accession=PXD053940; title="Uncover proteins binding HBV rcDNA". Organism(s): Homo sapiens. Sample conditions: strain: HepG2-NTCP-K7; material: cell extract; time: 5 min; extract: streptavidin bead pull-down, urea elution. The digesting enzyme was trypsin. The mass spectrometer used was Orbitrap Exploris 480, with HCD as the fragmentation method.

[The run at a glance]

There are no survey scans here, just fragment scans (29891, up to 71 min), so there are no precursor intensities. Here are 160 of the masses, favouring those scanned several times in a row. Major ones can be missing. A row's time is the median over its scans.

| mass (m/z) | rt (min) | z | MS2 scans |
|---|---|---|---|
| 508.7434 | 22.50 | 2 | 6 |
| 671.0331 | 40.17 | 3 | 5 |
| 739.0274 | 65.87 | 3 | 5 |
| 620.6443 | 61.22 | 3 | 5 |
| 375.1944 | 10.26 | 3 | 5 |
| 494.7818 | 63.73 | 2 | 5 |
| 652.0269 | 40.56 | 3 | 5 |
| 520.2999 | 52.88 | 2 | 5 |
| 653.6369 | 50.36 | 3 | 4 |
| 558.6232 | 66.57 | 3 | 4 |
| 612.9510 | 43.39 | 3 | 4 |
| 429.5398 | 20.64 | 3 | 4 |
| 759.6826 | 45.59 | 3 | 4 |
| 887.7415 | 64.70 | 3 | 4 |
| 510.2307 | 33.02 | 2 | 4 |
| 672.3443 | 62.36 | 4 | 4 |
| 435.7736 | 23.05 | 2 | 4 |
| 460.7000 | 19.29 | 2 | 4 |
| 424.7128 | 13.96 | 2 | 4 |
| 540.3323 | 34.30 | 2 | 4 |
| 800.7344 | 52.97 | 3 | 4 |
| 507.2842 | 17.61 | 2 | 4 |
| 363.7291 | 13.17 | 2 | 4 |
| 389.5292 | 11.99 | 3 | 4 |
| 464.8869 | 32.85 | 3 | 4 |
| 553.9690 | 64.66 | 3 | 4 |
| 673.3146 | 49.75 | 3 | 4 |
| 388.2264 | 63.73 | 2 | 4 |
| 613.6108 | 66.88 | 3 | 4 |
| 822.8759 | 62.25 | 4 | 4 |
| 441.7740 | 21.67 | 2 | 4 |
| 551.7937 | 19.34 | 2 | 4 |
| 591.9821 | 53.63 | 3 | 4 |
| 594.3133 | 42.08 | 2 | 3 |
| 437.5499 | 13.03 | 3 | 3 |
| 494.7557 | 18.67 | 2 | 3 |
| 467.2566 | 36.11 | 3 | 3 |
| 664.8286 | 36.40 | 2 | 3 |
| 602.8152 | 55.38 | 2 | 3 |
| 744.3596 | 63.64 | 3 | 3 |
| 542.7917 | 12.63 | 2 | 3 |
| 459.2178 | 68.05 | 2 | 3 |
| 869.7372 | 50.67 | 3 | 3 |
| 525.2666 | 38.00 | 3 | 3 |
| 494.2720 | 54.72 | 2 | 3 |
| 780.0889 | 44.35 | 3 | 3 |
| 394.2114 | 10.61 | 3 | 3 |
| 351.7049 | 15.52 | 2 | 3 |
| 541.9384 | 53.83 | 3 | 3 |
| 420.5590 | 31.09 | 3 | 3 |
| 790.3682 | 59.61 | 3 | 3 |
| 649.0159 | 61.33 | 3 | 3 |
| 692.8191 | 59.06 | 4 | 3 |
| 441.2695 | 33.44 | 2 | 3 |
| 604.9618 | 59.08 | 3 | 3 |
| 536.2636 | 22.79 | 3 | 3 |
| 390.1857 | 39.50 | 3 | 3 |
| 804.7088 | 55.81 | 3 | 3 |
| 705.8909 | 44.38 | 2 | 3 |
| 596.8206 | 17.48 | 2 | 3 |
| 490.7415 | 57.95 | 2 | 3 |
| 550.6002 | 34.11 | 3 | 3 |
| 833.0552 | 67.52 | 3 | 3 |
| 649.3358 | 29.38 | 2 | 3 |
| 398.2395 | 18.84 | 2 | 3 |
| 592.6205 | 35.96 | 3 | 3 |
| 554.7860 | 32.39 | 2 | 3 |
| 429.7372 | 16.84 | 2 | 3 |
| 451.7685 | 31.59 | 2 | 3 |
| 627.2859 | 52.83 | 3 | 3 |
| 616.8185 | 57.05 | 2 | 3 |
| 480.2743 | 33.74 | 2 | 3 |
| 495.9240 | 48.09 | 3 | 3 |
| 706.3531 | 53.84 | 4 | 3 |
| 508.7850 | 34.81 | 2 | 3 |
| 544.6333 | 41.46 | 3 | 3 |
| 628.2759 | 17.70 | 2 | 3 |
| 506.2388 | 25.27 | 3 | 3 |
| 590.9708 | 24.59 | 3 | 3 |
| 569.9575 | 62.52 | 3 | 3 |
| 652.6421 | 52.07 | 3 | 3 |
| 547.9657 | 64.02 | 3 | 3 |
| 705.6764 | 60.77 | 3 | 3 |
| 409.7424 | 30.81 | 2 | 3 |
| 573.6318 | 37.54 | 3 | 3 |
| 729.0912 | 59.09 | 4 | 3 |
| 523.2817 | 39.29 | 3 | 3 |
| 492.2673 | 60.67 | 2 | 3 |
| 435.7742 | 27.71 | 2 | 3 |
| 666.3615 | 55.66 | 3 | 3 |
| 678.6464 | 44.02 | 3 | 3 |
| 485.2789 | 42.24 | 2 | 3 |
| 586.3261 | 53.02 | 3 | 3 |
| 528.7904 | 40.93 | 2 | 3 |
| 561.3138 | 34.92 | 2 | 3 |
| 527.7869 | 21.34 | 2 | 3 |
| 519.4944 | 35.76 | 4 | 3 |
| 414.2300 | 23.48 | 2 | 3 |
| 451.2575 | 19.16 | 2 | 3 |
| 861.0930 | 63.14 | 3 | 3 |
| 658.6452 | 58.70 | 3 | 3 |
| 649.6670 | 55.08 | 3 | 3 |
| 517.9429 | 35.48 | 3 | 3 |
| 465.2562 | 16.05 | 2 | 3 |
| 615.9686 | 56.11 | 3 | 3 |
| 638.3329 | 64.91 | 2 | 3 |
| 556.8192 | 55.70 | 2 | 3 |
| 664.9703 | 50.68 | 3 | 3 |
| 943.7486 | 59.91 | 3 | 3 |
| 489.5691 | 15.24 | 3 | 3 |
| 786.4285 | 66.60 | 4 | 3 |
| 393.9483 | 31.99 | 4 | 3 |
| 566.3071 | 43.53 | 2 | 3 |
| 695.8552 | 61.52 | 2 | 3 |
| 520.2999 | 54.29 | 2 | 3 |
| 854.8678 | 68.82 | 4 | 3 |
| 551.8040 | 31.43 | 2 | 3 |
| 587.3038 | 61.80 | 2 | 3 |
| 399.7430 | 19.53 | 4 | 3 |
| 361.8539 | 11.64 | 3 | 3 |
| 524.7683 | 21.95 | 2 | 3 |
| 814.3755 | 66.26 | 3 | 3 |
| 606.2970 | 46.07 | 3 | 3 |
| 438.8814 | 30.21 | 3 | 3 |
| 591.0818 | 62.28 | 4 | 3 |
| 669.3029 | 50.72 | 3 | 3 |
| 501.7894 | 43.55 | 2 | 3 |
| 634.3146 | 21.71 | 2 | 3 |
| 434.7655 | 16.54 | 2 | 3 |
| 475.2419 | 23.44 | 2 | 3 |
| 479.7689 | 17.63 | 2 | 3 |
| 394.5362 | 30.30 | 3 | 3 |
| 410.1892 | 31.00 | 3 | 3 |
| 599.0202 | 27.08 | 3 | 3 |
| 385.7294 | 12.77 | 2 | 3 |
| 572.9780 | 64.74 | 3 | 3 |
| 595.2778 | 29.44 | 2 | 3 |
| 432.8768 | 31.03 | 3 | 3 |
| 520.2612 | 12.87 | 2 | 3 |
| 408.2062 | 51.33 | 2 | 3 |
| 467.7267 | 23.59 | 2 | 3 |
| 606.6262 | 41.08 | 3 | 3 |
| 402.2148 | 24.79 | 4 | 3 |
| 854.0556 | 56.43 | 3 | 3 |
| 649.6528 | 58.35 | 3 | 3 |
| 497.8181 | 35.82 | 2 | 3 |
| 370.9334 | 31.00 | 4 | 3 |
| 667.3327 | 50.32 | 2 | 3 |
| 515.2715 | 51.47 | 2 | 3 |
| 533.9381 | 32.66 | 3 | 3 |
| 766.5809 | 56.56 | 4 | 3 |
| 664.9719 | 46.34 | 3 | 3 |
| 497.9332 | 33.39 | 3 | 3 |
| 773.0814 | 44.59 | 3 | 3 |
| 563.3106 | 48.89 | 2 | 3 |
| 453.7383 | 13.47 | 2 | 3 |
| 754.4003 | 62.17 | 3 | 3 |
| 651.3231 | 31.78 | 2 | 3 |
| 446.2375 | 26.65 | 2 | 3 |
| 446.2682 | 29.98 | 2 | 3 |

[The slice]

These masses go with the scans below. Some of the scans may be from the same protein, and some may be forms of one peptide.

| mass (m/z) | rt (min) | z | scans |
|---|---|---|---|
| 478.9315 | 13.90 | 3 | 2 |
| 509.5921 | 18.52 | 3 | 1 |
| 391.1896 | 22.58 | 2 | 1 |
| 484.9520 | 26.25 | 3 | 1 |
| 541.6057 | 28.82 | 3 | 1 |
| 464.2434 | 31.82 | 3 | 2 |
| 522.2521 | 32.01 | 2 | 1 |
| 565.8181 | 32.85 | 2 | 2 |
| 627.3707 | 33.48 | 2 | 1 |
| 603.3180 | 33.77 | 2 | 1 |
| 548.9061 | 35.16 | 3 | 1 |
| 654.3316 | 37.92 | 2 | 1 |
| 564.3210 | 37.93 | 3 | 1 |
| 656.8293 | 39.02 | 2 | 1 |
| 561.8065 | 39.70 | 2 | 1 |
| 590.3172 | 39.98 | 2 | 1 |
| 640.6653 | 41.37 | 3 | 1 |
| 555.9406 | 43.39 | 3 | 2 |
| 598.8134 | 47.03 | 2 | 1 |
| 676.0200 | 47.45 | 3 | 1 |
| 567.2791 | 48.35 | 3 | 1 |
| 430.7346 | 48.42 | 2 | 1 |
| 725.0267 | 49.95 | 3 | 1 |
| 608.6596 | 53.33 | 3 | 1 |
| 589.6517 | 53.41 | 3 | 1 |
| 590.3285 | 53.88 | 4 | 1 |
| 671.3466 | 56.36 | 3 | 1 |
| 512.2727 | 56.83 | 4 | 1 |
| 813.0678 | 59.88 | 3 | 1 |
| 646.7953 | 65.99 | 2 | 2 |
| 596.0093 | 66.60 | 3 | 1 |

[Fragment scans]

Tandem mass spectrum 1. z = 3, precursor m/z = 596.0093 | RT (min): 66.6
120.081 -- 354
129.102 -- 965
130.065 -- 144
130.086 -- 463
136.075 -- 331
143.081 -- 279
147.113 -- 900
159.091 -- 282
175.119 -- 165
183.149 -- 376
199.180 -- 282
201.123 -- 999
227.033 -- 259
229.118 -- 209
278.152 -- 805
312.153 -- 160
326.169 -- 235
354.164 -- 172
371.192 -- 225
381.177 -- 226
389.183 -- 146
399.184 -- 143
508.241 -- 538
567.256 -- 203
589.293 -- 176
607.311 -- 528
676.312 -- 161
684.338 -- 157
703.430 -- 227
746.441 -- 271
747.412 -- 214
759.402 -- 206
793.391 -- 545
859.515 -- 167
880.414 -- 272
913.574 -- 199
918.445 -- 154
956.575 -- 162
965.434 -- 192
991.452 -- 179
Top hit: SPFTVGVAAPLDLSK(+43.01)IK [tentative, 40%] / none of these [tentative, 60%]
From: Filamin-B (FLNB, O75369), if the peptide is right
Annotated peaks:
129.102  y1-H2O
147.113  y1
130.086  y1-NH3
120.081  Imm-F
746.441  y6
326.169  internal PLD
759.402  b8
589.293  b6
859.515  y7
956.575  y8

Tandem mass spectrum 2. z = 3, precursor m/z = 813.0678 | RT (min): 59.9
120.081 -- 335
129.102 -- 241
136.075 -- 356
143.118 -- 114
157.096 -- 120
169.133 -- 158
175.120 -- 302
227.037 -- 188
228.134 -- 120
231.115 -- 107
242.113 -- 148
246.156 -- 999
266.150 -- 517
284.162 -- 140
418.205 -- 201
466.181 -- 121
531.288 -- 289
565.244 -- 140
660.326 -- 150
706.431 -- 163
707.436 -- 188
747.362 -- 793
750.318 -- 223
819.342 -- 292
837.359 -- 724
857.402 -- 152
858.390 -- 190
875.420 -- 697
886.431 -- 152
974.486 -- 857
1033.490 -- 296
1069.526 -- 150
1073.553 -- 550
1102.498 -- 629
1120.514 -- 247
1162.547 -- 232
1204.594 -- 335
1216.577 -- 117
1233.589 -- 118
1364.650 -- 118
Top hit: (+43.01)-NGNHVANSPVSIMVVQSEIGDAR [tentative, 55%] / none of these [tentative, 45%]
From: Filamin-B (FLNB, O75369), if the peptide is right
Annotated peaks:
246.156  y2
974.486  y9
747.362  y7
837.359  b8
875.420  y8
1102.498  b11-H2O
1073.553  y10
266.150  y5++
1204.594  y11
175.120  y1
1033.490  b10
819.342  b8-H2O
531.288  y5
1120.514  b11
750.318  b7
418.205  y4
858.390  y8-NH3
857.402  y8-H2O
660.326  y6
565.244  b5
284.162  internal SPV
466.181  b4
228.134  internal VQ
1364.650  b13
1233.589  b12
1216.577  b12-NH3
231.115  internal MV

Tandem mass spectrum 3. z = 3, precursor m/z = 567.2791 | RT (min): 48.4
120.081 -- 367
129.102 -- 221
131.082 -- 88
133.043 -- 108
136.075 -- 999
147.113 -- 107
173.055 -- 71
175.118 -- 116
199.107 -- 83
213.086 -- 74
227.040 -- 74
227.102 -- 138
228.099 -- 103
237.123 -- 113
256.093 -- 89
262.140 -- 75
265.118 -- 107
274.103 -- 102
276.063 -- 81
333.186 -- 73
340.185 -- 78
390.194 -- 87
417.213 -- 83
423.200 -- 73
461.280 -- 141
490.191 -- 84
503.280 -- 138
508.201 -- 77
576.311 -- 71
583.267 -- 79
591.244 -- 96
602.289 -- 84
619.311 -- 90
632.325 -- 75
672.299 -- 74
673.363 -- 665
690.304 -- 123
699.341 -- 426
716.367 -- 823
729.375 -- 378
Top hit: DGTYAVTYIPDK(+43.01)TGR [fair, 80%] / none of these [speculative, 20%]
From: Filamin-B (FLNB, O75369), if the peptide is right
Annotated peaks:
136.075  Imm-Y
716.367  y6
699.341  y6-NH3
690.304  b7-H2O
175.118  y1
237.123  internal TY-CO
265.118  internal TY
274.103  b3
619.311  y5
256.093  b3-H2O
490.191  b5-H2O
602.289  y5-NH3
508.201  b5
213.086  internal PD
333.186  y3
173.055  b2

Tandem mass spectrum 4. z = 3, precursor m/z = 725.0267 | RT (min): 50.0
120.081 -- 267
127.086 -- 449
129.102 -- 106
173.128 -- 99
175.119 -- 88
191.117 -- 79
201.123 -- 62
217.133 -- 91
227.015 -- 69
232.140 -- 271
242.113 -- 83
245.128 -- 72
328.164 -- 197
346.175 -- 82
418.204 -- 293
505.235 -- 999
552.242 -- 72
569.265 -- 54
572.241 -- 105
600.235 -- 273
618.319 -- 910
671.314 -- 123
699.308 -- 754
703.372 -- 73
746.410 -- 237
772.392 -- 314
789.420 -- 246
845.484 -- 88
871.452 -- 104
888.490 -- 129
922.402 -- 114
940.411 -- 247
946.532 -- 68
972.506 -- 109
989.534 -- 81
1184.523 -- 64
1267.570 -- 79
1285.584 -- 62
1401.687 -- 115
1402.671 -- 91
Top hit: FADEHVPGSPFTVK(+43.01)ISGEGR [good, 90%]
From: Filamin-B (FLNB, O75369)
Annotated peaks:
505.235  y5
618.319  y6
699.308  b6
772.392  y7-NH3
418.204  y4
600.235  b5
232.140  y2
120.081  Imm-F
940.411  b9
789.420  y7
328.164  internal PFT-H2O
888.490  y8
671.314  a6
922.402  b9-H2O
972.506  y9-NH3
572.241  a5
871.452  y8-NH3
173.128  internal TV-CO
217.133  internal PF-CO
175.119  y1
242.113  internal PGS
346.175  internal PFT
989.534  y9
1267.570  b12-H2O
191.117  a2
245.128  internal PF
1184.523  b11
1285.584  b12
201.123  internal TV

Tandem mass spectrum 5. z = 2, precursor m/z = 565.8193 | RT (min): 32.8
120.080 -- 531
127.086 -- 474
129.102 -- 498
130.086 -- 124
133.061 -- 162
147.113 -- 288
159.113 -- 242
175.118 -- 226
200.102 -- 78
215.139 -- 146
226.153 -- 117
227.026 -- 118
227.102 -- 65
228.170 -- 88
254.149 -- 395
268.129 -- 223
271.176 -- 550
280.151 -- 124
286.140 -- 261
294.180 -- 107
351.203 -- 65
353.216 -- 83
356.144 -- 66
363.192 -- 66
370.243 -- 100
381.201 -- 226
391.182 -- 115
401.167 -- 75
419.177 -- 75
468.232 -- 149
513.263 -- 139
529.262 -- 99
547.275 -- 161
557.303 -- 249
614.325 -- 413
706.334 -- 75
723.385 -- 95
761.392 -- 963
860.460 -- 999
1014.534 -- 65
Top hit: VK(+43.01)VFGPGVER [fair, 65%] / (+43.01)-VKVFGPGVER [speculative, 20%]
Localization is not certain.
From: Filamin-B (FLNB, O75369)
Annotated peaks under the best match:
860.460  y8
761.392  y7
271.176  b2
120.080  Imm-F
614.325  y6
254.149  b2-NH3
286.140  internal GVE
557.303  y5
381.201  y7++
175.118  y1
268.129  internal GVE-H2O
370.243  b3
353.216  b3-NH3
1014.534  y9-NH3

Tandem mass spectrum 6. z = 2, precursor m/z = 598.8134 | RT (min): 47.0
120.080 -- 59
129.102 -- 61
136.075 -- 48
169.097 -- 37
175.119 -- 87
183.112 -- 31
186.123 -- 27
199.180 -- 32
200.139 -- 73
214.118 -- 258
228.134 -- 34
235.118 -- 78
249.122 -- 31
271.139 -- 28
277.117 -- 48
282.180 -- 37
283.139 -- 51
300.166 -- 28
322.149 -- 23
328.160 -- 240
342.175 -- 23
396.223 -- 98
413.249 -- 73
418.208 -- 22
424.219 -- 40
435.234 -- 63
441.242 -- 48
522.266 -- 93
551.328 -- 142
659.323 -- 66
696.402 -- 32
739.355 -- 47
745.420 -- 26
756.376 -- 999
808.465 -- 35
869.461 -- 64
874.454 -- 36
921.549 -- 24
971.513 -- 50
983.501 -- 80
Top hit: GGVNIPHSPYR [firm, 99%]
From: Filamin-B (FLNB, O75369)
Annotated peaks:
756.376  y6
214.118  b3
328.160  b4
522.266  y4
175.119  y1
983.501  y8
235.118  internal PH
200.139  internal NI-CO
413.249  a5
659.323  y5
869.461  y7
435.234  y3
136.075  Imm-Y
441.242  b5
739.355  y6-NH3
424.219  b5-NH3
228.134  internal NI
271.139  internal GVN
300.166  a4
186.123  a3
322.149  internal PHS
418.208  y3-NH3

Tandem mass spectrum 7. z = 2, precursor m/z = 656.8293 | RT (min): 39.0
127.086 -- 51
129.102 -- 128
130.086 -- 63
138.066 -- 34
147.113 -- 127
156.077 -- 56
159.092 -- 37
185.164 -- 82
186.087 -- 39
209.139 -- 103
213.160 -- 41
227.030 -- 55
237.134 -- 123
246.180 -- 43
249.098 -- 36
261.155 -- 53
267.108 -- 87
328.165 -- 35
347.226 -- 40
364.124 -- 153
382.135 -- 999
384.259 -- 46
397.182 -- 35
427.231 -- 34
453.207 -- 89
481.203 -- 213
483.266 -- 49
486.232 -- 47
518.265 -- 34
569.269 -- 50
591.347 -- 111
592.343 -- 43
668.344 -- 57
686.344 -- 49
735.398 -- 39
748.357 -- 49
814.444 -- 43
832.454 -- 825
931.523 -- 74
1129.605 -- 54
Top hit: DEHVPGSPFTVK [firm, 99%]
From: Filamin-B (FLNB, O75369)
Annotated peaks:
382.135  b3
832.454  y8
481.203  b4
364.124  b3-H2O
129.102  y1-H2O
147.113  y1
237.134  internal HV
591.347  y5
209.139  internal HV-CO
453.207  a4
267.108  internal EH
931.523  y9
130.086  y1-NH3
486.232  internal PGSPF
246.180  y2
814.444  y8-H2O
347.226  y3
735.398  y7
249.098  internal EH-H2O

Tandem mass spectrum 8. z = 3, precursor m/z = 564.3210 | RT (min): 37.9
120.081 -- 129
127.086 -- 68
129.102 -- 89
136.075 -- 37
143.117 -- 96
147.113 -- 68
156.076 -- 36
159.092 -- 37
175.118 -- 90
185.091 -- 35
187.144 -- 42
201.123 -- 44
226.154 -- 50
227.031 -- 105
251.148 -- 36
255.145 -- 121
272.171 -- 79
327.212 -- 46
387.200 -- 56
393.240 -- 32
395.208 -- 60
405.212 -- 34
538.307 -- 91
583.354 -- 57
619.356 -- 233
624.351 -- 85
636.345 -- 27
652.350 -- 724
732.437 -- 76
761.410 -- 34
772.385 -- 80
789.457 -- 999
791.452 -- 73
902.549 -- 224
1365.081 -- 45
Top hit: (+57.02)-RLPNNHIGISFIPR [fair, 75%] / none of these [speculative, 25%]
From: Filamin-B (FLNB, O75369), if the peptide is right
Annotated peaks:
789.457  y7
652.350  b5
619.356  y5
902.549  y8
120.081  Imm-F
255.145  y2-NH3
538.307  b4
175.118  y1
624.351  a5
772.385  b6-NH3
272.171  y2
732.437  y6
395.208  b6++
327.212  b2
201.123  internal IS
251.148  internal HI
405.212  internal GISF

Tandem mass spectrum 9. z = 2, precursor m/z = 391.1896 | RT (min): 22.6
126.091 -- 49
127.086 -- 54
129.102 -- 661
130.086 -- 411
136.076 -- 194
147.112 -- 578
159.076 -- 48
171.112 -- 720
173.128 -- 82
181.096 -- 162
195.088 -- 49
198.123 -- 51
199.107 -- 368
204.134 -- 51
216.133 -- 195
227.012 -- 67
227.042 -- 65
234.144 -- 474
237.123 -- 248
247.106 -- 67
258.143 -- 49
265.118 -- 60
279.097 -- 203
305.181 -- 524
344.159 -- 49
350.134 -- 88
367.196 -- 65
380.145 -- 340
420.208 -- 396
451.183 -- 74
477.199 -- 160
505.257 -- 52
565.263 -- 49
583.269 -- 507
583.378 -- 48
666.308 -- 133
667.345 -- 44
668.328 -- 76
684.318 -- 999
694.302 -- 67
Top hit: PTYDASK [firm, 99%]
From: Filamin-B (FLNB, O75369)
Annotated peaks:
684.318  y6
171.112  a2
129.102  y1-H2O
147.112  y1
305.181  y3
583.269  y5
234.144  y2
130.086  y1-NH3
420.208  y4
199.107  b2
380.145  internal TYD
237.123  internal TY-CO
279.097  internal YD
216.133  y2-H2O
136.076  Imm-Y
181.096  b2-H2O
477.199  b4
666.308  y6-H2O
350.134  internal YDA
451.183  internal TYDA
247.106  internal TY-H2O
265.118  internal TY
344.159  b3-H2O
565.263  y5-H2O
159.076  internal AS

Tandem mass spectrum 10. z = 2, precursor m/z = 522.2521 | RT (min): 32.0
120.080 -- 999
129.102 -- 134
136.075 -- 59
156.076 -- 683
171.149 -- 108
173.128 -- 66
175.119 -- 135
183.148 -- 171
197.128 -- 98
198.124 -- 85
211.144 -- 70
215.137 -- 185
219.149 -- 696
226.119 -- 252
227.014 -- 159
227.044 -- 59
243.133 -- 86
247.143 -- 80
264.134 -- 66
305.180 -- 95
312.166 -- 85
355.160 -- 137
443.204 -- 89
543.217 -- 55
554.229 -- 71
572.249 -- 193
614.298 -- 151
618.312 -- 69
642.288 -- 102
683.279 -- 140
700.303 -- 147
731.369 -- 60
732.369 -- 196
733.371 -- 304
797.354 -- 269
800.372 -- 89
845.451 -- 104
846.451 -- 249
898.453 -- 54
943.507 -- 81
Top hit: FVPQEMGVH [firm, 99%]
From: Filamin-B (FLNB, O75369)
Annotated peaks:
120.080  Imm-F
219.149  a2
156.076  y1
797.354  y7
226.119  internal PQ
572.249  y5
700.303  y6
683.279  y6-NH3
355.160  internal PQE
642.288  internal PQEMGV
197.128  internal VP
443.204  y4
198.124  internal PQ-CO
312.166  y3
247.143  b2
554.229  y5-H2O
543.217  internal PQEMG

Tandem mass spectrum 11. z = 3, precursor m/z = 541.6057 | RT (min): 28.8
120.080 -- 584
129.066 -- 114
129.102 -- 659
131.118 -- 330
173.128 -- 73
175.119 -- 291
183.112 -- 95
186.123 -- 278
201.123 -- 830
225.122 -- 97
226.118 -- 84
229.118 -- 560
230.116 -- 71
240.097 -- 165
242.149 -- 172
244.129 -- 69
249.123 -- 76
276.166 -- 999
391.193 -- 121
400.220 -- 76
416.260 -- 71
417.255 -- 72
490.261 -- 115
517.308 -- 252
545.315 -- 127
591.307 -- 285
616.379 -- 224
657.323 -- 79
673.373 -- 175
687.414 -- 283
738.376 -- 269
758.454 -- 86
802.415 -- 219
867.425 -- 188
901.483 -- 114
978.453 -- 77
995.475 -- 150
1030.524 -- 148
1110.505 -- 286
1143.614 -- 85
Top hit: VEVGKDQEFTVDTR [firm, 99%]
From: Filamin-B (FLNB, O75369)
Annotated peaks:
276.166  y2
201.123  a2
120.080  Imm-F
229.118  b2
175.119  y1
1110.505  y9
591.307  y5
186.123  internal GK
738.376  y6
867.425  y7
995.475  y8
391.193  y3
490.261  y4
978.453  y8-NH3
400.220  internal VGKD
249.123  internal FT
244.129  internal KD
Another precursor seems to contribute: LQQEFEDKLEVEQQNKR [z=4] - b2 242.149, y3 417.255, y4 545.315, y5 673.373, y6 802.415, y7 901.483, y8 1030.524, y9 1143.614

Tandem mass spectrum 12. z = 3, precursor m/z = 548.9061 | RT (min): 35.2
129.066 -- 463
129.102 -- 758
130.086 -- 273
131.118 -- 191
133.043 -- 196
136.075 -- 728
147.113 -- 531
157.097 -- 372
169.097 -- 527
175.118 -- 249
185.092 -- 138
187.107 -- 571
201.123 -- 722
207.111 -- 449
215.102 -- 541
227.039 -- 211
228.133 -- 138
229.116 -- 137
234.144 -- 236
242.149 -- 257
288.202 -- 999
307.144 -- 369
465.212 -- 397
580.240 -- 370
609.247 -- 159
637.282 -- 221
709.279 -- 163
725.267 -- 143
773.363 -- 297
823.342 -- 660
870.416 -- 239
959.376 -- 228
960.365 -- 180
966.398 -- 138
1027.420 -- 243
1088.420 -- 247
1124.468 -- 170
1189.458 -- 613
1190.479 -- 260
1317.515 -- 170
Top hit: VDIQTEDLEDGTC(+57.02)K with a sodium ion in place of a proton (+21.982 Da); the site is not settled [good, 90%]
From: Filamin-B (FLNB, O75369)
Annotated peaks:
129.102  y1-H2O
823.342  b7
1189.458  y10
187.107  a2
215.102  b2
147.113  y1
465.212  y4
580.240  y5
307.144  y2
130.086  y1-NH3
1088.420  y9
959.376  y8
133.043  Imm-C(cam)
1317.515  y11
709.279  y6

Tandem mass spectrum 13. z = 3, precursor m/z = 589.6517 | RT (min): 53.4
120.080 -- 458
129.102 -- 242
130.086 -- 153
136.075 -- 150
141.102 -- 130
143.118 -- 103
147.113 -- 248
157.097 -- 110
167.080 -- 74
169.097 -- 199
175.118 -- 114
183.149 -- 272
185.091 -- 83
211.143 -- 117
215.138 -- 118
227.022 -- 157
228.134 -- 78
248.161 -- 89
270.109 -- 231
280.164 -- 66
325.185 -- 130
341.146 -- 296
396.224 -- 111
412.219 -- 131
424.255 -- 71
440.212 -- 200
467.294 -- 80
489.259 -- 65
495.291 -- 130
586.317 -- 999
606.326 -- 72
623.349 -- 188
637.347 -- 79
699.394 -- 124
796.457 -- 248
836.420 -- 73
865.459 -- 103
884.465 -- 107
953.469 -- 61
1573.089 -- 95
Top hit: APLNVQFNSPLPGDAVK [firm, 99%]
From: Filamin-B (FLNB, O75369)
Annotated peaks:
586.317  y6
120.080  Imm-F
341.146  internal PGDA
183.149  internal PL-CO
147.113  y1
796.457  y8
129.102  y1-H2O
270.109  internal PGD
440.212  internal PGDAV
169.097  b2
623.349  b6
130.086  y1-NH3
412.219  internal NSPL
495.291  b5
141.102  a2
325.185  internal PLN
699.394  y7
211.143  internal PL
396.224  b4
157.097  internal SP-CO
884.465  b8
185.091  internal SP
467.294  a5
228.134  internal LN
167.080  internal SP-H2O
606.326  b6-NH3
424.255  internal PLNV
489.259  y5
953.469  b9-H2O

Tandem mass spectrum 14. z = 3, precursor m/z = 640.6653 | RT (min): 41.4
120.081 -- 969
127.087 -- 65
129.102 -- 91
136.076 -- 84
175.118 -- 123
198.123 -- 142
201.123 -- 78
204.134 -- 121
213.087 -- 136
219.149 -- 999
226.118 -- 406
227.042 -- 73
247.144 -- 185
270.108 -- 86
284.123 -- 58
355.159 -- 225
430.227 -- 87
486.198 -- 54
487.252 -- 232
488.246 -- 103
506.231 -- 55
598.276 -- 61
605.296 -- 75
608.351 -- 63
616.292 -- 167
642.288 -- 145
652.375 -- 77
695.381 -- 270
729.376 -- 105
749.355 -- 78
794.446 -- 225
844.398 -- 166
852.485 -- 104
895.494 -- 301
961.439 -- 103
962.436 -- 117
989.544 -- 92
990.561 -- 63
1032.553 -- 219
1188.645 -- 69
Against scan 10, this peptide measures about 876.48 Da heavier. The peaks in common include that scan's b2. Shifted by that mass: that scan's y1 to 1032.553 (y8 here), y3 to 1188.645 (y10 here).
Top hit: FVPQEMGVHTVSVK(+43.01)YR [good, 90%]
From: Filamin-B (FLNB, O75369)
Annotated peaks:
219.149  a2
120.081  Imm-F
226.118  internal PQ
895.494  y7
695.381  y5
355.159  internal PQE
794.446  y6
1032.553  y8
247.144  b2
642.288  internal PQEMGV
198.123  internal PQ-CO
175.118  y1
136.076  Imm-Y
201.123  internal TV
1188.645  y10
608.351  y4
486.198  internal PQEM

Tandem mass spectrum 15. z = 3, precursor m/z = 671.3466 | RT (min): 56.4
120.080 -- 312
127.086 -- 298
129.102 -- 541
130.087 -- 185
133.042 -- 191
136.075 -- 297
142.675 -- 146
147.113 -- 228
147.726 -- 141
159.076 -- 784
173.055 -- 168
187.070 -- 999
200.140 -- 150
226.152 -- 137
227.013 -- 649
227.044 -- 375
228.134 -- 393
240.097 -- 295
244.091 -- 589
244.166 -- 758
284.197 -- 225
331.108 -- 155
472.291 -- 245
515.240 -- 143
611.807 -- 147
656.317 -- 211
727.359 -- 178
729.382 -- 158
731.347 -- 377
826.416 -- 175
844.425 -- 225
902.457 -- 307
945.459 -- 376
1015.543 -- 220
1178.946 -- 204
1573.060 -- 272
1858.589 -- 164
Top hit: DAGEGLLAVQITDQEGK(+43.01)PK [good, 90%]
From: Filamin-B (FLNB, O75369)
Annotated peaks:
187.070  b2
159.076  a2
244.166  y2
244.091  b3
129.102  y1-H2O
228.134  y4-NH3++
945.459  y8
472.291  y4
147.113  y1
284.197  internal GLL
844.425  y7
656.317  b7
130.087  y1-NH3
727.359  b8
826.416  b9
729.382  y6
226.152  y2-H2O

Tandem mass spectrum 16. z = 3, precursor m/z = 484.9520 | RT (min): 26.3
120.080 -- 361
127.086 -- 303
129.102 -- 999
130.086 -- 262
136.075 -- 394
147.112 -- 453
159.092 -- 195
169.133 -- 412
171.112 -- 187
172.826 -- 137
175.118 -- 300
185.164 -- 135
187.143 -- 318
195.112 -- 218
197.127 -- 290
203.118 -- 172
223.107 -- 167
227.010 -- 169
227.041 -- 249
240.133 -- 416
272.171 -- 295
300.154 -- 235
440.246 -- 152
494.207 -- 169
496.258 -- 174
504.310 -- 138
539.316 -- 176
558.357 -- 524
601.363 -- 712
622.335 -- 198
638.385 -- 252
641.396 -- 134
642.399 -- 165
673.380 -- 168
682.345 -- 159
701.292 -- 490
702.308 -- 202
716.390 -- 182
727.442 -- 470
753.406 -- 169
Top hit: VPVKDVVDPSK(+43.01)VK [good, 90%]
From: Filamin-B (FLNB, O75369)
Annotated peaks:
129.102  y1-H2O
601.363  y5
147.112  y1
169.133  a2
197.127  b2
130.086  y1-NH3
638.385  b6
716.390  y6
539.316  b5
440.246  internal PVKD
504.310  y4

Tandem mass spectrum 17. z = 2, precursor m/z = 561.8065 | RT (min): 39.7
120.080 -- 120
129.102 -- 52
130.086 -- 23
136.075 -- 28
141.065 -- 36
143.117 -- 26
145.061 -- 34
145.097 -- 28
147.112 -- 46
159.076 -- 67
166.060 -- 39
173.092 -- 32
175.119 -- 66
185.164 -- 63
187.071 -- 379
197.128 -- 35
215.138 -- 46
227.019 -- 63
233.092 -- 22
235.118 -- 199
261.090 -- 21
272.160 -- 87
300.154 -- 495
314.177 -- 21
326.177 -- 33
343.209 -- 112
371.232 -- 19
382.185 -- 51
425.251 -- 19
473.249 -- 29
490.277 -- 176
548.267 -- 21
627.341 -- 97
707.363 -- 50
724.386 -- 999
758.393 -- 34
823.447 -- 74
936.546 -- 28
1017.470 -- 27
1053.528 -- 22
Top hit: GELVPHFPAR [firm, 99%]
From: Filamin-B (FLNB, O75369)
Annotated peaks:
724.386  y6
300.154  b3
187.071  b2
235.118  internal PH
490.277  y4
120.080  Imm-F
343.209  y3
627.341  y5
272.160  a3
823.447  y7
159.076  a2
175.119  y1
382.185  internal PHF
707.363  y6-NH3
197.128  internal VP
326.177  y3-NH3
473.249  y4-NH3
936.546  y8

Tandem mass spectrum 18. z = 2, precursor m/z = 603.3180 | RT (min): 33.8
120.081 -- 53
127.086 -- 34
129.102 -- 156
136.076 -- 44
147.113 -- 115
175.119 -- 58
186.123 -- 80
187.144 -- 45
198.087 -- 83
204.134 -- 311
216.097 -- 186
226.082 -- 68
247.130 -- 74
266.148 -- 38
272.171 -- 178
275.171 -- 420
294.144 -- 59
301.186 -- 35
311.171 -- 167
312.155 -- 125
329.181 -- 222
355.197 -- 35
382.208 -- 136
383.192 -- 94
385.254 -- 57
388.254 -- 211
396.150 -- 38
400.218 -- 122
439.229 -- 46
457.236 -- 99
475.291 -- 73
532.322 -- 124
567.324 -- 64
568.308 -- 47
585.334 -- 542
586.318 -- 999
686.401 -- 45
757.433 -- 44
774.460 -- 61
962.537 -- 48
Top hit: ENSTAK(+43.01)FIPR [good, 90%]
From: Filamin-B (FLNB, O75369)
Annotated peaks:
216.097  a2
272.171  y2
532.322  y4
226.082  b2-H2O
774.460  y6
175.119  y1
385.254  y3
120.081  Imm-F
962.537  y8
686.401  y5-NH3
757.433  y6-NH3

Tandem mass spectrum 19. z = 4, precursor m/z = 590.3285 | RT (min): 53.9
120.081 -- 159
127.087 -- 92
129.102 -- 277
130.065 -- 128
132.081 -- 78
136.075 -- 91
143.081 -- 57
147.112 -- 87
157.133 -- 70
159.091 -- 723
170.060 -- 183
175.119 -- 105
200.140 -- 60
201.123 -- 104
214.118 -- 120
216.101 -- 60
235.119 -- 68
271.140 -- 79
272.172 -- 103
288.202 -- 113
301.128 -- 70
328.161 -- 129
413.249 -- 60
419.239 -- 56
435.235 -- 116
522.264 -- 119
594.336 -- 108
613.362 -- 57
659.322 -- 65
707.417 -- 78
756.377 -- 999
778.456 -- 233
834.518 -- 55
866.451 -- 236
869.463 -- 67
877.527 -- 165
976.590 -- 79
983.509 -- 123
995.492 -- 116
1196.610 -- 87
Relative to scan 6, this peptide measures about 1161.67 Da heavier. Recurring here: that scan's y1, y3, y4, y5, y6, y7 and y8.
Top hit: AIK(+43.01)HTIAVVWGGVNIPHSPYR [tentative, 55%] / (+43.01)-AIKHTIAVVWGGVNIPHSPYR [speculative, 30%] / none of these [speculative, 15%]
Localization is not certain.
From: Filamin-B (FLNB, O75369)
Annotated peaks under the best match:
756.377  y6
159.091  Imm-W
778.456  b7
877.527  b8
328.161  internal GGVN
983.509  y8
214.118  internal VN
522.264  y4
435.235  y3
594.336  b5
175.119  y1
136.075  Imm-Y
1196.610  y11
271.140  internal GVN
976.590  b9
707.417  b6
301.128  internal WGG
157.133  a2
235.119  internal PH
869.463  y7
659.322  y5

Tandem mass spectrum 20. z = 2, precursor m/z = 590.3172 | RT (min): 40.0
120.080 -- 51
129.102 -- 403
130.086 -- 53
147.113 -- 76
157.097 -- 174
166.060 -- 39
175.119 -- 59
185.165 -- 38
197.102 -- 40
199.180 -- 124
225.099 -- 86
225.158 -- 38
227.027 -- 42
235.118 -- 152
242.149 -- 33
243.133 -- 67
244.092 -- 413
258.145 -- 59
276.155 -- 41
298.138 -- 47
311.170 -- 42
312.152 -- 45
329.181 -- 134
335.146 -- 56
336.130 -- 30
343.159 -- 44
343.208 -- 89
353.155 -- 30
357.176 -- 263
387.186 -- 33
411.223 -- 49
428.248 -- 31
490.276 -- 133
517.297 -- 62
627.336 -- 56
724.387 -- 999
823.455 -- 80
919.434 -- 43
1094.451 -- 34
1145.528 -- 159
Compared with scan 17, the neutral mass is about 57.02 Da heavier. Recurring here: scan 17's y1, y3, y4, y5, y6 and y7. Moved by the same mass: scan 17's b2 to 244.092 (b3 here), b3 to 357.176 (b4 here).
Top hit: GGELVPHFPAR [firm, 99%]
From: Filamin-B (FLNB, O75369)
Annotated peaks:
724.387  y6
244.092  b3
357.176  b4
235.118  internal PH
329.181  a4
490.276  y4
343.208  y3
823.455  y7
243.133  internal EL
175.119  y1
627.336  y5
120.080  Imm-F

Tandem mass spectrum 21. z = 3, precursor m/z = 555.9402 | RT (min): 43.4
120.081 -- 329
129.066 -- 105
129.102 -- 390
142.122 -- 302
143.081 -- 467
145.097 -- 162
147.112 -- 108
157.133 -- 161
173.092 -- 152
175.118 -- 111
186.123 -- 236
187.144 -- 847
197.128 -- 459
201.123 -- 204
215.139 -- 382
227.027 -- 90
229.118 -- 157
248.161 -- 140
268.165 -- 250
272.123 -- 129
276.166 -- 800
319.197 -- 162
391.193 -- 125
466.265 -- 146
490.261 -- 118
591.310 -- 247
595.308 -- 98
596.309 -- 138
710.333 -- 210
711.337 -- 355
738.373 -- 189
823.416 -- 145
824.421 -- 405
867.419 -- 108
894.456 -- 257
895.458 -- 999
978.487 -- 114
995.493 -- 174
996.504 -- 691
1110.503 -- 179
Compared with scan 11, this peptide measures about 43.00 Da heavier. Shared peaks include scan 11's y1, y2, y3, y4, y5, y6, y7 and y9. Moved by the same mass: scan 11's b2 to 272.123.
Top hit: (+43.01)-VEVGKDQEFTVDTR [fair, 70%] / VEVGK(+43.01)DQEFTVDTR [speculative, 15%]
Localization is not certain.
From: Filamin-B (FLNB, O75369)
Annotated peaks under the best match:
276.166  y2
143.081  b1
120.081  Imm-F
591.310  y5
738.373  y6
1110.503  y9
272.123  b2
391.193  y3
490.261  y4
175.118  y1
867.419  y7

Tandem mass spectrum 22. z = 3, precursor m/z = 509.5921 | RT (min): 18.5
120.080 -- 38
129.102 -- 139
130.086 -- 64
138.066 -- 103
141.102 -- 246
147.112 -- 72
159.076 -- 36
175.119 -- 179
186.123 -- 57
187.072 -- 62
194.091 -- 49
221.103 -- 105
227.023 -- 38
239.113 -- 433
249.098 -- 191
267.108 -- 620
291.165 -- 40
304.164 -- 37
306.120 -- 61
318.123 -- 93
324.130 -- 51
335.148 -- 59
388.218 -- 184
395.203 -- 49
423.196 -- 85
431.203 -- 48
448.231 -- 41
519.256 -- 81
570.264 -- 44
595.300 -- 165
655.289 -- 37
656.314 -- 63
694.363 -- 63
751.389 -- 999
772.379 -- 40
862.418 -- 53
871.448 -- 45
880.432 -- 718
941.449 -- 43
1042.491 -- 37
Top hit: (+57.02)-KGEITGEVHMPSGK [speculative, 25%] / K(+57.02)GEITGEVHMPSGK [speculative, 10%] / none of these [fair, 65%]
Localization is not certain.
From: Filamin-B (FLNB, O75369), if the peptide is right
Annotated peaks under the best match:
388.218  y4
129.102  y1-H2O
519.256  y5
147.112  y1
130.086  y1-NH3
656.314  y6
186.123  b1
871.448  b8
941.449  y9
291.165  y3
772.379  b7
1042.491  y10

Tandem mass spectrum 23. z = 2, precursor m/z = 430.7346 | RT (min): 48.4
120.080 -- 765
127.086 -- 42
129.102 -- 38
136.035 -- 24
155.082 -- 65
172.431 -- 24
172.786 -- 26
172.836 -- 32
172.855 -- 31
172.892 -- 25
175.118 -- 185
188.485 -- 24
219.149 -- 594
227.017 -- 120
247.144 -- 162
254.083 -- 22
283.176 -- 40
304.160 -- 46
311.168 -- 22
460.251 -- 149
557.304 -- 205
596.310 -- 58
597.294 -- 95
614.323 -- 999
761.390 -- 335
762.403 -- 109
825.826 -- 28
Top hit: VFGPGVER [firm, 99%]
From: Filamin-B (FLNB, O75369)
Annotated peaks:
614.323  y6
120.080  Imm-F
219.149  a2
761.390  y7
557.304  b6
175.118  y1
247.144  b2
460.251  y4
597.294  y6-NH3
155.082  internal GP
596.310  y6-H2O
304.160  b3
127.086  internal GP-CO
311.168  internal GPGV

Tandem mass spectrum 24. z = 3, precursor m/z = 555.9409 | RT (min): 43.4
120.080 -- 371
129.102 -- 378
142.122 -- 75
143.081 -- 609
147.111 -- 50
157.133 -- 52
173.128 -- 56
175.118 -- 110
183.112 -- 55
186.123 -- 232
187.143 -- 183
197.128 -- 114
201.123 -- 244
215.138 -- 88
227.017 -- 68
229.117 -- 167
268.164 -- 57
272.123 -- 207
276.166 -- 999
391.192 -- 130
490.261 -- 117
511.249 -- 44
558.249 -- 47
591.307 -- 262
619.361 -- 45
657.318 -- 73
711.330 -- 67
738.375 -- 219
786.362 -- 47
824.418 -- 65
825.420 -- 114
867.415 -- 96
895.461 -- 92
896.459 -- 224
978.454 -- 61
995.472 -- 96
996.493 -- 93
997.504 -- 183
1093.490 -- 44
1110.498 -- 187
Relative to scan 11, this peptide measures about 43.01 Da heavier. Shared peaks include scan 11's y2, y3, y4, y5, y6, y7, y8 and y9. Shifted by that mass: that scan's b2 to 272.123.
Top hit: (+43.01)-VEVGKDQEFTVDTR [tentative, 50%] / VEVGK(+43.01)DQEFTVDTR [speculative, 35%]
Localization is not certain.
From: Filamin-B (FLNB, O75369)
Annotated peaks under the best match:
276.166  y2
143.081  b1
120.080  Imm-F
591.307  y5
201.123  internal TV
186.123  internal GK
738.375  y6
272.123  b2
1110.498  y9
229.117  internal EV
391.192  y3
490.261  y4
175.118  y1
995.472  y8
867.415  y7
978.454  y8-NH3
173.128  internal TV-CO
183.112  internal TV-H2O

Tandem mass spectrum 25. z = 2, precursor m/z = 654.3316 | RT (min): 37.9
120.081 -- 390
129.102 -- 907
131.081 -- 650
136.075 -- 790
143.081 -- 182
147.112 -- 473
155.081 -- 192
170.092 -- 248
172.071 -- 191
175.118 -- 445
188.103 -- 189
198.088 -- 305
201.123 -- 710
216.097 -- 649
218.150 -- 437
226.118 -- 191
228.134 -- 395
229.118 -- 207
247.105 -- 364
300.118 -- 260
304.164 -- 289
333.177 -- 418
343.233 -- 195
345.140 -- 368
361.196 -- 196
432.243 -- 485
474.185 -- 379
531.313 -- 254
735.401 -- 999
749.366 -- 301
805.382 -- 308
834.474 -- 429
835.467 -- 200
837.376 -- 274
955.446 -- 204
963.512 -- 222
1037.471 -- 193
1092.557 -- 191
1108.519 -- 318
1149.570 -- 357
Top hit: (+57.02)-TGEEVGFVVDAK [good, 90%]
From: Filamin-B (FLNB, O75369)
Annotated peaks:
735.401  y7
129.102  y1-H2O
201.123  y2-NH3
131.081  a1
216.097  b2
432.243  y4
147.112  y1
218.150  y2
834.474  y8
333.177  y3
120.081  Imm-F
474.185  b4
345.140  b3
1149.570  y11
198.088  b2-H2O
304.164  internal VGF
531.313  y5
963.512  y9
229.118  internal EV
1092.557  y10
188.103  a2

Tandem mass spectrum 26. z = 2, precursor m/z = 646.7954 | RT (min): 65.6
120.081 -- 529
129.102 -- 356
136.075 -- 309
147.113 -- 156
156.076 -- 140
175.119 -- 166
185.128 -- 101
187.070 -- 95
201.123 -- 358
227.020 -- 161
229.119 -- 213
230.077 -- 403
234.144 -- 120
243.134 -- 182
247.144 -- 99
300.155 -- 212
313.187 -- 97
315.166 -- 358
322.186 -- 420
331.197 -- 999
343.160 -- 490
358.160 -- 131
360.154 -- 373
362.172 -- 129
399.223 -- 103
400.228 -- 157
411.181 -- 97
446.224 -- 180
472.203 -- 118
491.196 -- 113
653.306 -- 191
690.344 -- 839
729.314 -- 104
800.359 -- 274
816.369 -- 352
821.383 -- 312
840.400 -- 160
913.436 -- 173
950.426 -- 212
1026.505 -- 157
Top hit: (+43.01)-ADIEMPFDPSK [good, 85%] / none of these [speculative, 15%]
From: Filamin-B (FLNB, O75369)
Annotated peaks:
331.197  y3
690.344  y6
120.081  Imm-F
343.160  b3
230.077  b2
360.154  internal PFD
201.123  internal DI-CO
315.166  a3
129.102  y1-H2O
821.383  y7
229.119  internal DI
950.426  y8
243.134  internal IE
446.224  y4
147.113  y1
358.160  internal DIE
234.144  y2
472.203  b4
491.196  internal MPFD
313.187  y3-H2O

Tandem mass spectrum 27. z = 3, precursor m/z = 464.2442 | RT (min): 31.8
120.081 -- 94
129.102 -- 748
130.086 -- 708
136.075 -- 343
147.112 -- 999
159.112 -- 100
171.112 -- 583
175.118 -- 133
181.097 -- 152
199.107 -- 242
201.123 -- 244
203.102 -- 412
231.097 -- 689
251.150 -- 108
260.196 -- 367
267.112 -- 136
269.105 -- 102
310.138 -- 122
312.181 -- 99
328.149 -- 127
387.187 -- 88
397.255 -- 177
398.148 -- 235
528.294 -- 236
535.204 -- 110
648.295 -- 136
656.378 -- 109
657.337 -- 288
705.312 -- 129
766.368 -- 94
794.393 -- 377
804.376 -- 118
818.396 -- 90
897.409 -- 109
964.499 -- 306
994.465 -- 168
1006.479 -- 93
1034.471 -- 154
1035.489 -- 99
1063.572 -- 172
Top hit: PTEVGLHEMHIK [firm, 99%]
From: Filamin-B (FLNB, O75369)
Annotated peaks:
147.112  y1
129.102  y1-H2O
130.086  y1-NH3
231.097  internal TE
171.112  a2
203.102  internal TE-CO
794.393  y6
260.196  y2
964.499  y8
657.337  y5
199.107  b2
528.294  y4
398.148  internal HEM
397.255  y3
1063.572  y9
994.465  b9
181.097  b2-H2O
328.149  b3
310.138  b3-H2O
535.204  internal HEMH
251.150  internal LH
269.105  internal MH
387.187  internal TEVG

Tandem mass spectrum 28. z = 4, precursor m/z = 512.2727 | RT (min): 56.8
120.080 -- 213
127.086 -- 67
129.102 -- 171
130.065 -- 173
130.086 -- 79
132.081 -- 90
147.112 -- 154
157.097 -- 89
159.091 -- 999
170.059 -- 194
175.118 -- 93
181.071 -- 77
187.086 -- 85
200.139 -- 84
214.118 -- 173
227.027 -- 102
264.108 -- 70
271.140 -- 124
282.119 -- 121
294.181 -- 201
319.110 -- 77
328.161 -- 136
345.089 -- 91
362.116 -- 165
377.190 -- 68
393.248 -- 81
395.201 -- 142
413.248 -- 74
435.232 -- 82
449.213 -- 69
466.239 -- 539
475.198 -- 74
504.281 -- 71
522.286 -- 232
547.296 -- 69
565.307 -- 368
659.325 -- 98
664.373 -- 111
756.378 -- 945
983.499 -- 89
Compared with scan 6, this peptide measures about 849.45 Da heavier. The peaks in common include that scan's y1, y3, y5, y6 and y8.
Top hit: (+43.01)-HTIAVVWGGVNIPHSPYR [good, 85%] / none of these [speculative, 15%]
From: Filamin-B (FLNB, O75369)
Annotated peaks:
159.091  Imm-W
756.378  y6
466.239  b4
565.307  b5
214.118  internal VN
129.102  internal GV-CO
395.201  b3
328.161  internal GGVN
271.140  internal GVN
282.119  b2
664.373  b6
659.325  y5
175.118  y1
983.499  y8
157.097  internal GV
435.232  y3
181.071  b1
264.108  b2-H2O
547.296  b5-H2O
377.190  b3-H2O

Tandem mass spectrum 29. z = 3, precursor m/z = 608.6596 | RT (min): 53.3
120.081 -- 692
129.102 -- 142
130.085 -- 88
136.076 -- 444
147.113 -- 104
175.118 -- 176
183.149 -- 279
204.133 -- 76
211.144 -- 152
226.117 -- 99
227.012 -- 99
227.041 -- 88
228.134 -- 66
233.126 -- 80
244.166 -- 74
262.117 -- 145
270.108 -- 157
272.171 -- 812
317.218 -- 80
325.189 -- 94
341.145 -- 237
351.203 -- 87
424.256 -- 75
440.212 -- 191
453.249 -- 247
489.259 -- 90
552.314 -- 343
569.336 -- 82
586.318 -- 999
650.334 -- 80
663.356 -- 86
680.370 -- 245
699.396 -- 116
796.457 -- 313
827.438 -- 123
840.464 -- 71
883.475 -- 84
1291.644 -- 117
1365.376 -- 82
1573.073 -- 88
Against scan 13, the neutral mass is about 57.02 Da heavier. The peaks in common include scan 13's y1, y5, y6, y7 and y8. Shifted by that mass: scan 13's b2 to 226.117, b4 to 453.249, b5 to 552.314, b6 to 680.370.
Top hit: (+57.02)-APLNVQFNSPLPGDAVK [fair, 75%] / none of these [speculative, 25%]
From: Filamin-B (FLNB, O75369), if the peptide is right
Annotated peaks:
586.318  y6
120.081  Imm-F
552.314  b5
796.457  y8
183.149  internal PL-CO
453.249  b4
680.370  b6
341.145  internal PGDA
440.212  internal PGDAV
270.108  internal PGD
211.144  internal PL
262.117  internal FN
129.102  y1-H2O
827.438  b7
699.396  y7
147.113  y1
226.117  b2
325.189  internal PLN
489.259  y5
130.085  y1-NH3
663.356  b6-NH3
883.475  y9
317.218  y3
424.256  internal PLNV
228.134  internal LN

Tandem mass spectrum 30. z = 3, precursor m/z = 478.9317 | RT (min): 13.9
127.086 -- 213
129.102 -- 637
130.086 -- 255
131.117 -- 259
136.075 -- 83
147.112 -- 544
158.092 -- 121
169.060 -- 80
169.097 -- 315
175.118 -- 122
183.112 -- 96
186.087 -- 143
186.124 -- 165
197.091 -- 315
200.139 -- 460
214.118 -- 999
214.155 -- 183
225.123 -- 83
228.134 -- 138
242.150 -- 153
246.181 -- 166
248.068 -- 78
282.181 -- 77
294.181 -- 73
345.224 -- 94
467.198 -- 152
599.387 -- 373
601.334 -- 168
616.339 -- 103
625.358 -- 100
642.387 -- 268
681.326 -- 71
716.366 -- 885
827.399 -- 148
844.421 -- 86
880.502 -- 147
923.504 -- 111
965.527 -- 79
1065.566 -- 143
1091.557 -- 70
Top hit: VNIGQGSHPQK(+43.01)VK [speculative, 25%] / none of these [fair, 75%]
From: Filamin-B (FLNB, O75369), if the peptide is right
Annotated peaks:
214.118  b2
129.102  y1-H2O
147.112  y1
197.091  b2-NH3
642.387  y5
130.086  y1-NH3
246.181  y2
186.124  a2
923.504  y8
1091.557  y10-NH3

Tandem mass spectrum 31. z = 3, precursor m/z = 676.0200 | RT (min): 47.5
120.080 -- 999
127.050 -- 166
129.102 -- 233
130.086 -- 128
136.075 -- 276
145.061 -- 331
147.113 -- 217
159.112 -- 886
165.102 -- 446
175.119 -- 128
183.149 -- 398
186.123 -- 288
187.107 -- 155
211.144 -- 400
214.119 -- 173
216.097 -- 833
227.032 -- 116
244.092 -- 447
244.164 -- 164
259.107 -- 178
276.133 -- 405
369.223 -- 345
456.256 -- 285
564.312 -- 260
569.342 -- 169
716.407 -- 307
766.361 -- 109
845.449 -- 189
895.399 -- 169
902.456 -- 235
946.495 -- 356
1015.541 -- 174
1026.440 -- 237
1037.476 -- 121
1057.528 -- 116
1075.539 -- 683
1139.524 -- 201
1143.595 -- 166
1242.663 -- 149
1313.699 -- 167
Top hit: (+57.02)-DAGEGLLAVQITDQEGKPK [speculative, 30%] / none of these [fair, 70%]
From: Filamin-B (FLNB, O75369), if the peptide is right
Annotated peaks:
216.097  a2
244.092  b2
145.061  a1
902.456  y8
129.102  y1-H2O
147.113  y1
1015.541  y9
1313.699  y12
1143.595  y10
244.164  y2
1242.663  y11
130.086  y1-NH3

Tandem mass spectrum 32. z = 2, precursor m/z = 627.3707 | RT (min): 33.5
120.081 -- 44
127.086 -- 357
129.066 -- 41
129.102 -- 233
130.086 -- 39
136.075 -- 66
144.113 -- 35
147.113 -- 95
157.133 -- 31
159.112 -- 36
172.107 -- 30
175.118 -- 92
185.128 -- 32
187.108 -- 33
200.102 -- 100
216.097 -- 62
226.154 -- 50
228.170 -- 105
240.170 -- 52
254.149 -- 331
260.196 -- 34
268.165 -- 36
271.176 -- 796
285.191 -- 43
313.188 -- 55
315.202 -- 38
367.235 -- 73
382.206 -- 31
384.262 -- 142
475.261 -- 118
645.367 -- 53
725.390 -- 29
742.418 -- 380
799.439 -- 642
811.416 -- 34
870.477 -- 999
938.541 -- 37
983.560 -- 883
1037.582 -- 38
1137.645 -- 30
Top hit: VK(+43.01)IAGPGLGSGVR [fair, 70%] / (+43.01)-VKIAGPGLGSGVR [speculative, 20%]
Localization is not certain.
From: Filamin-B (FLNB, O75369)
Annotated peaks under the best match:
870.477  y10
983.560  y11
271.176  b2
799.439  y9
742.418  y8
254.149  b2-NH3
384.262  b3
475.261  y5
175.118  y1
367.235  b3-NH3
645.367  y7
285.191  internal K(+43.01)I
129.066  internal AG
268.165  internal PGL
185.128  internal IA
157.133  internal IA-CO
725.390  y8-NH3

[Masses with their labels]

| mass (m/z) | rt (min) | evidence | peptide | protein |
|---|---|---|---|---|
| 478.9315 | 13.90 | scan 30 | VNIGQGSHPQK(+43.01)VK (only a guess) | FLNB, if the peptide is right |
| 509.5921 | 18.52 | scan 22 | (+57.02)-KGEITGEVHMPSGK (only a guess) | FLNB, if the peptide is right |
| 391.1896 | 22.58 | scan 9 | PTYDASK | FLNB |
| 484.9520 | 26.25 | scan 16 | VPVKDVVDPSK(+43.01)VK | FLNB |
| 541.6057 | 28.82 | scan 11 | VEVGKDQEFTVDTR | FLNB |
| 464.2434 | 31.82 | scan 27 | PTEVGLHEMHIK | FLNB |
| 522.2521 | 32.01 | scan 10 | FVPQEMGVH | FLNB |
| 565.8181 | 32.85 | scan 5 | VK(+43.01)VFGPGVER (site uncertain) | FLNB |
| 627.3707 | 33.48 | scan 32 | VK(+43.01)IAGPGLGSGVR (site uncertain) | FLNB |
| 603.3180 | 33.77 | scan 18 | ENSTAK(+43.01)FIPR | FLNB |
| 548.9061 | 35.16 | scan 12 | VDIQTEDLEDGTC(+57.02)K and a sodium ion in place of a proton (+21.982 Da), position not fixed by the fragments | FLNB |
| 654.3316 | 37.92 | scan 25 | (+57.02)-TGEEVGFVVDAK | FLNB |
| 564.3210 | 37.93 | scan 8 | (+57.02)-RLPNNHIGISFIPR (uncertain) | FLNB, if the peptide is right |
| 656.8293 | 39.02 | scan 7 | DEHVPGSPFTVK | FLNB |
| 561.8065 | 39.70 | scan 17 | GELVPHFPAR | FLNB |
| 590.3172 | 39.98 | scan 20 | GGELVPHFPAR | FLNB |
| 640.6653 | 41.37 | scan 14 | FVPQEMGVHTVSVK(+43.01)YR | FLNB |
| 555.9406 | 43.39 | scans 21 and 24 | (+43.01)-VEVGKDQEFTVDTR (site uncertain) | FLNB |
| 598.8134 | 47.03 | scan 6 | GGVNIPHSPYR | FLNB |
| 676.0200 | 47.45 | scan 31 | (+57.02)-DAGEGLLAVQITDQEGKPK (only a guess) | FLNB, if the peptide is right |
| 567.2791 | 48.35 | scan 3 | DGTYAVTYIPDK(+43.01)TGR (uncertain) | FLNB, if the peptide is right |
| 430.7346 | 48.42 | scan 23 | VFGPGVER | FLNB |
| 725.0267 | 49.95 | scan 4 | FADEHVPGSPFTVK(+43.01)ISGEGR | FLNB |
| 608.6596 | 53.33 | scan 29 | (+57.02)-APLNVQFNSPLPGDAVK (uncertain) | FLNB, if the peptide is right |
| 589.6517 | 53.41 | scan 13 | APLNVQFNSPLPGDAVK | FLNB |
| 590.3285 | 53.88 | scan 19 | AIK(+43.01)HTIAVVWGGVNIPHSPYR (site uncertain) | FLNB |
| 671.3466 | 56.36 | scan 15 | DAGEGLLAVQITDQEGK(+43.01)PK | FLNB |
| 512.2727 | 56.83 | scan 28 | (+43.01)-HTIAVVWGGVNIPHSPYR | FLNB |
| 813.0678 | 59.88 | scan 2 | (+43.01)-NGNHVANSPVSIMVVQSEIGDAR (uncertain) | FLNB, if the peptide is right |
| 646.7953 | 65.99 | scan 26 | (+43.01)-ADIEMPFDPSK | FLNB |
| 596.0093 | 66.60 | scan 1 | SPFTVGVAAPLDLSK(+43.01)IK (only a guess) | FLNB, if the peptide is right |

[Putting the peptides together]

- Scans 4, 5, 6, 7, 9, 10, 11, 12, 13, 14, 15, 16, 17, 18, 19, 20, 21, 23, 24, 25, 26, 27, 28 and 32: 22 peptides of Filamin-B (FLNB, O75369). These scans cover residues 713-733, 745-754, 878-894, 956-969, 1000-1009, 1125-1135, 1209-1219, 1413-1436, 1513-1519, 1546-1564, 1630-1641, 1790-1801, 2045-2058, 2075-2094 and 2157-2172 of its 2602 residues. Scans 1, 2, 3, 8, 22, 29, 30 and 31 may belong here too.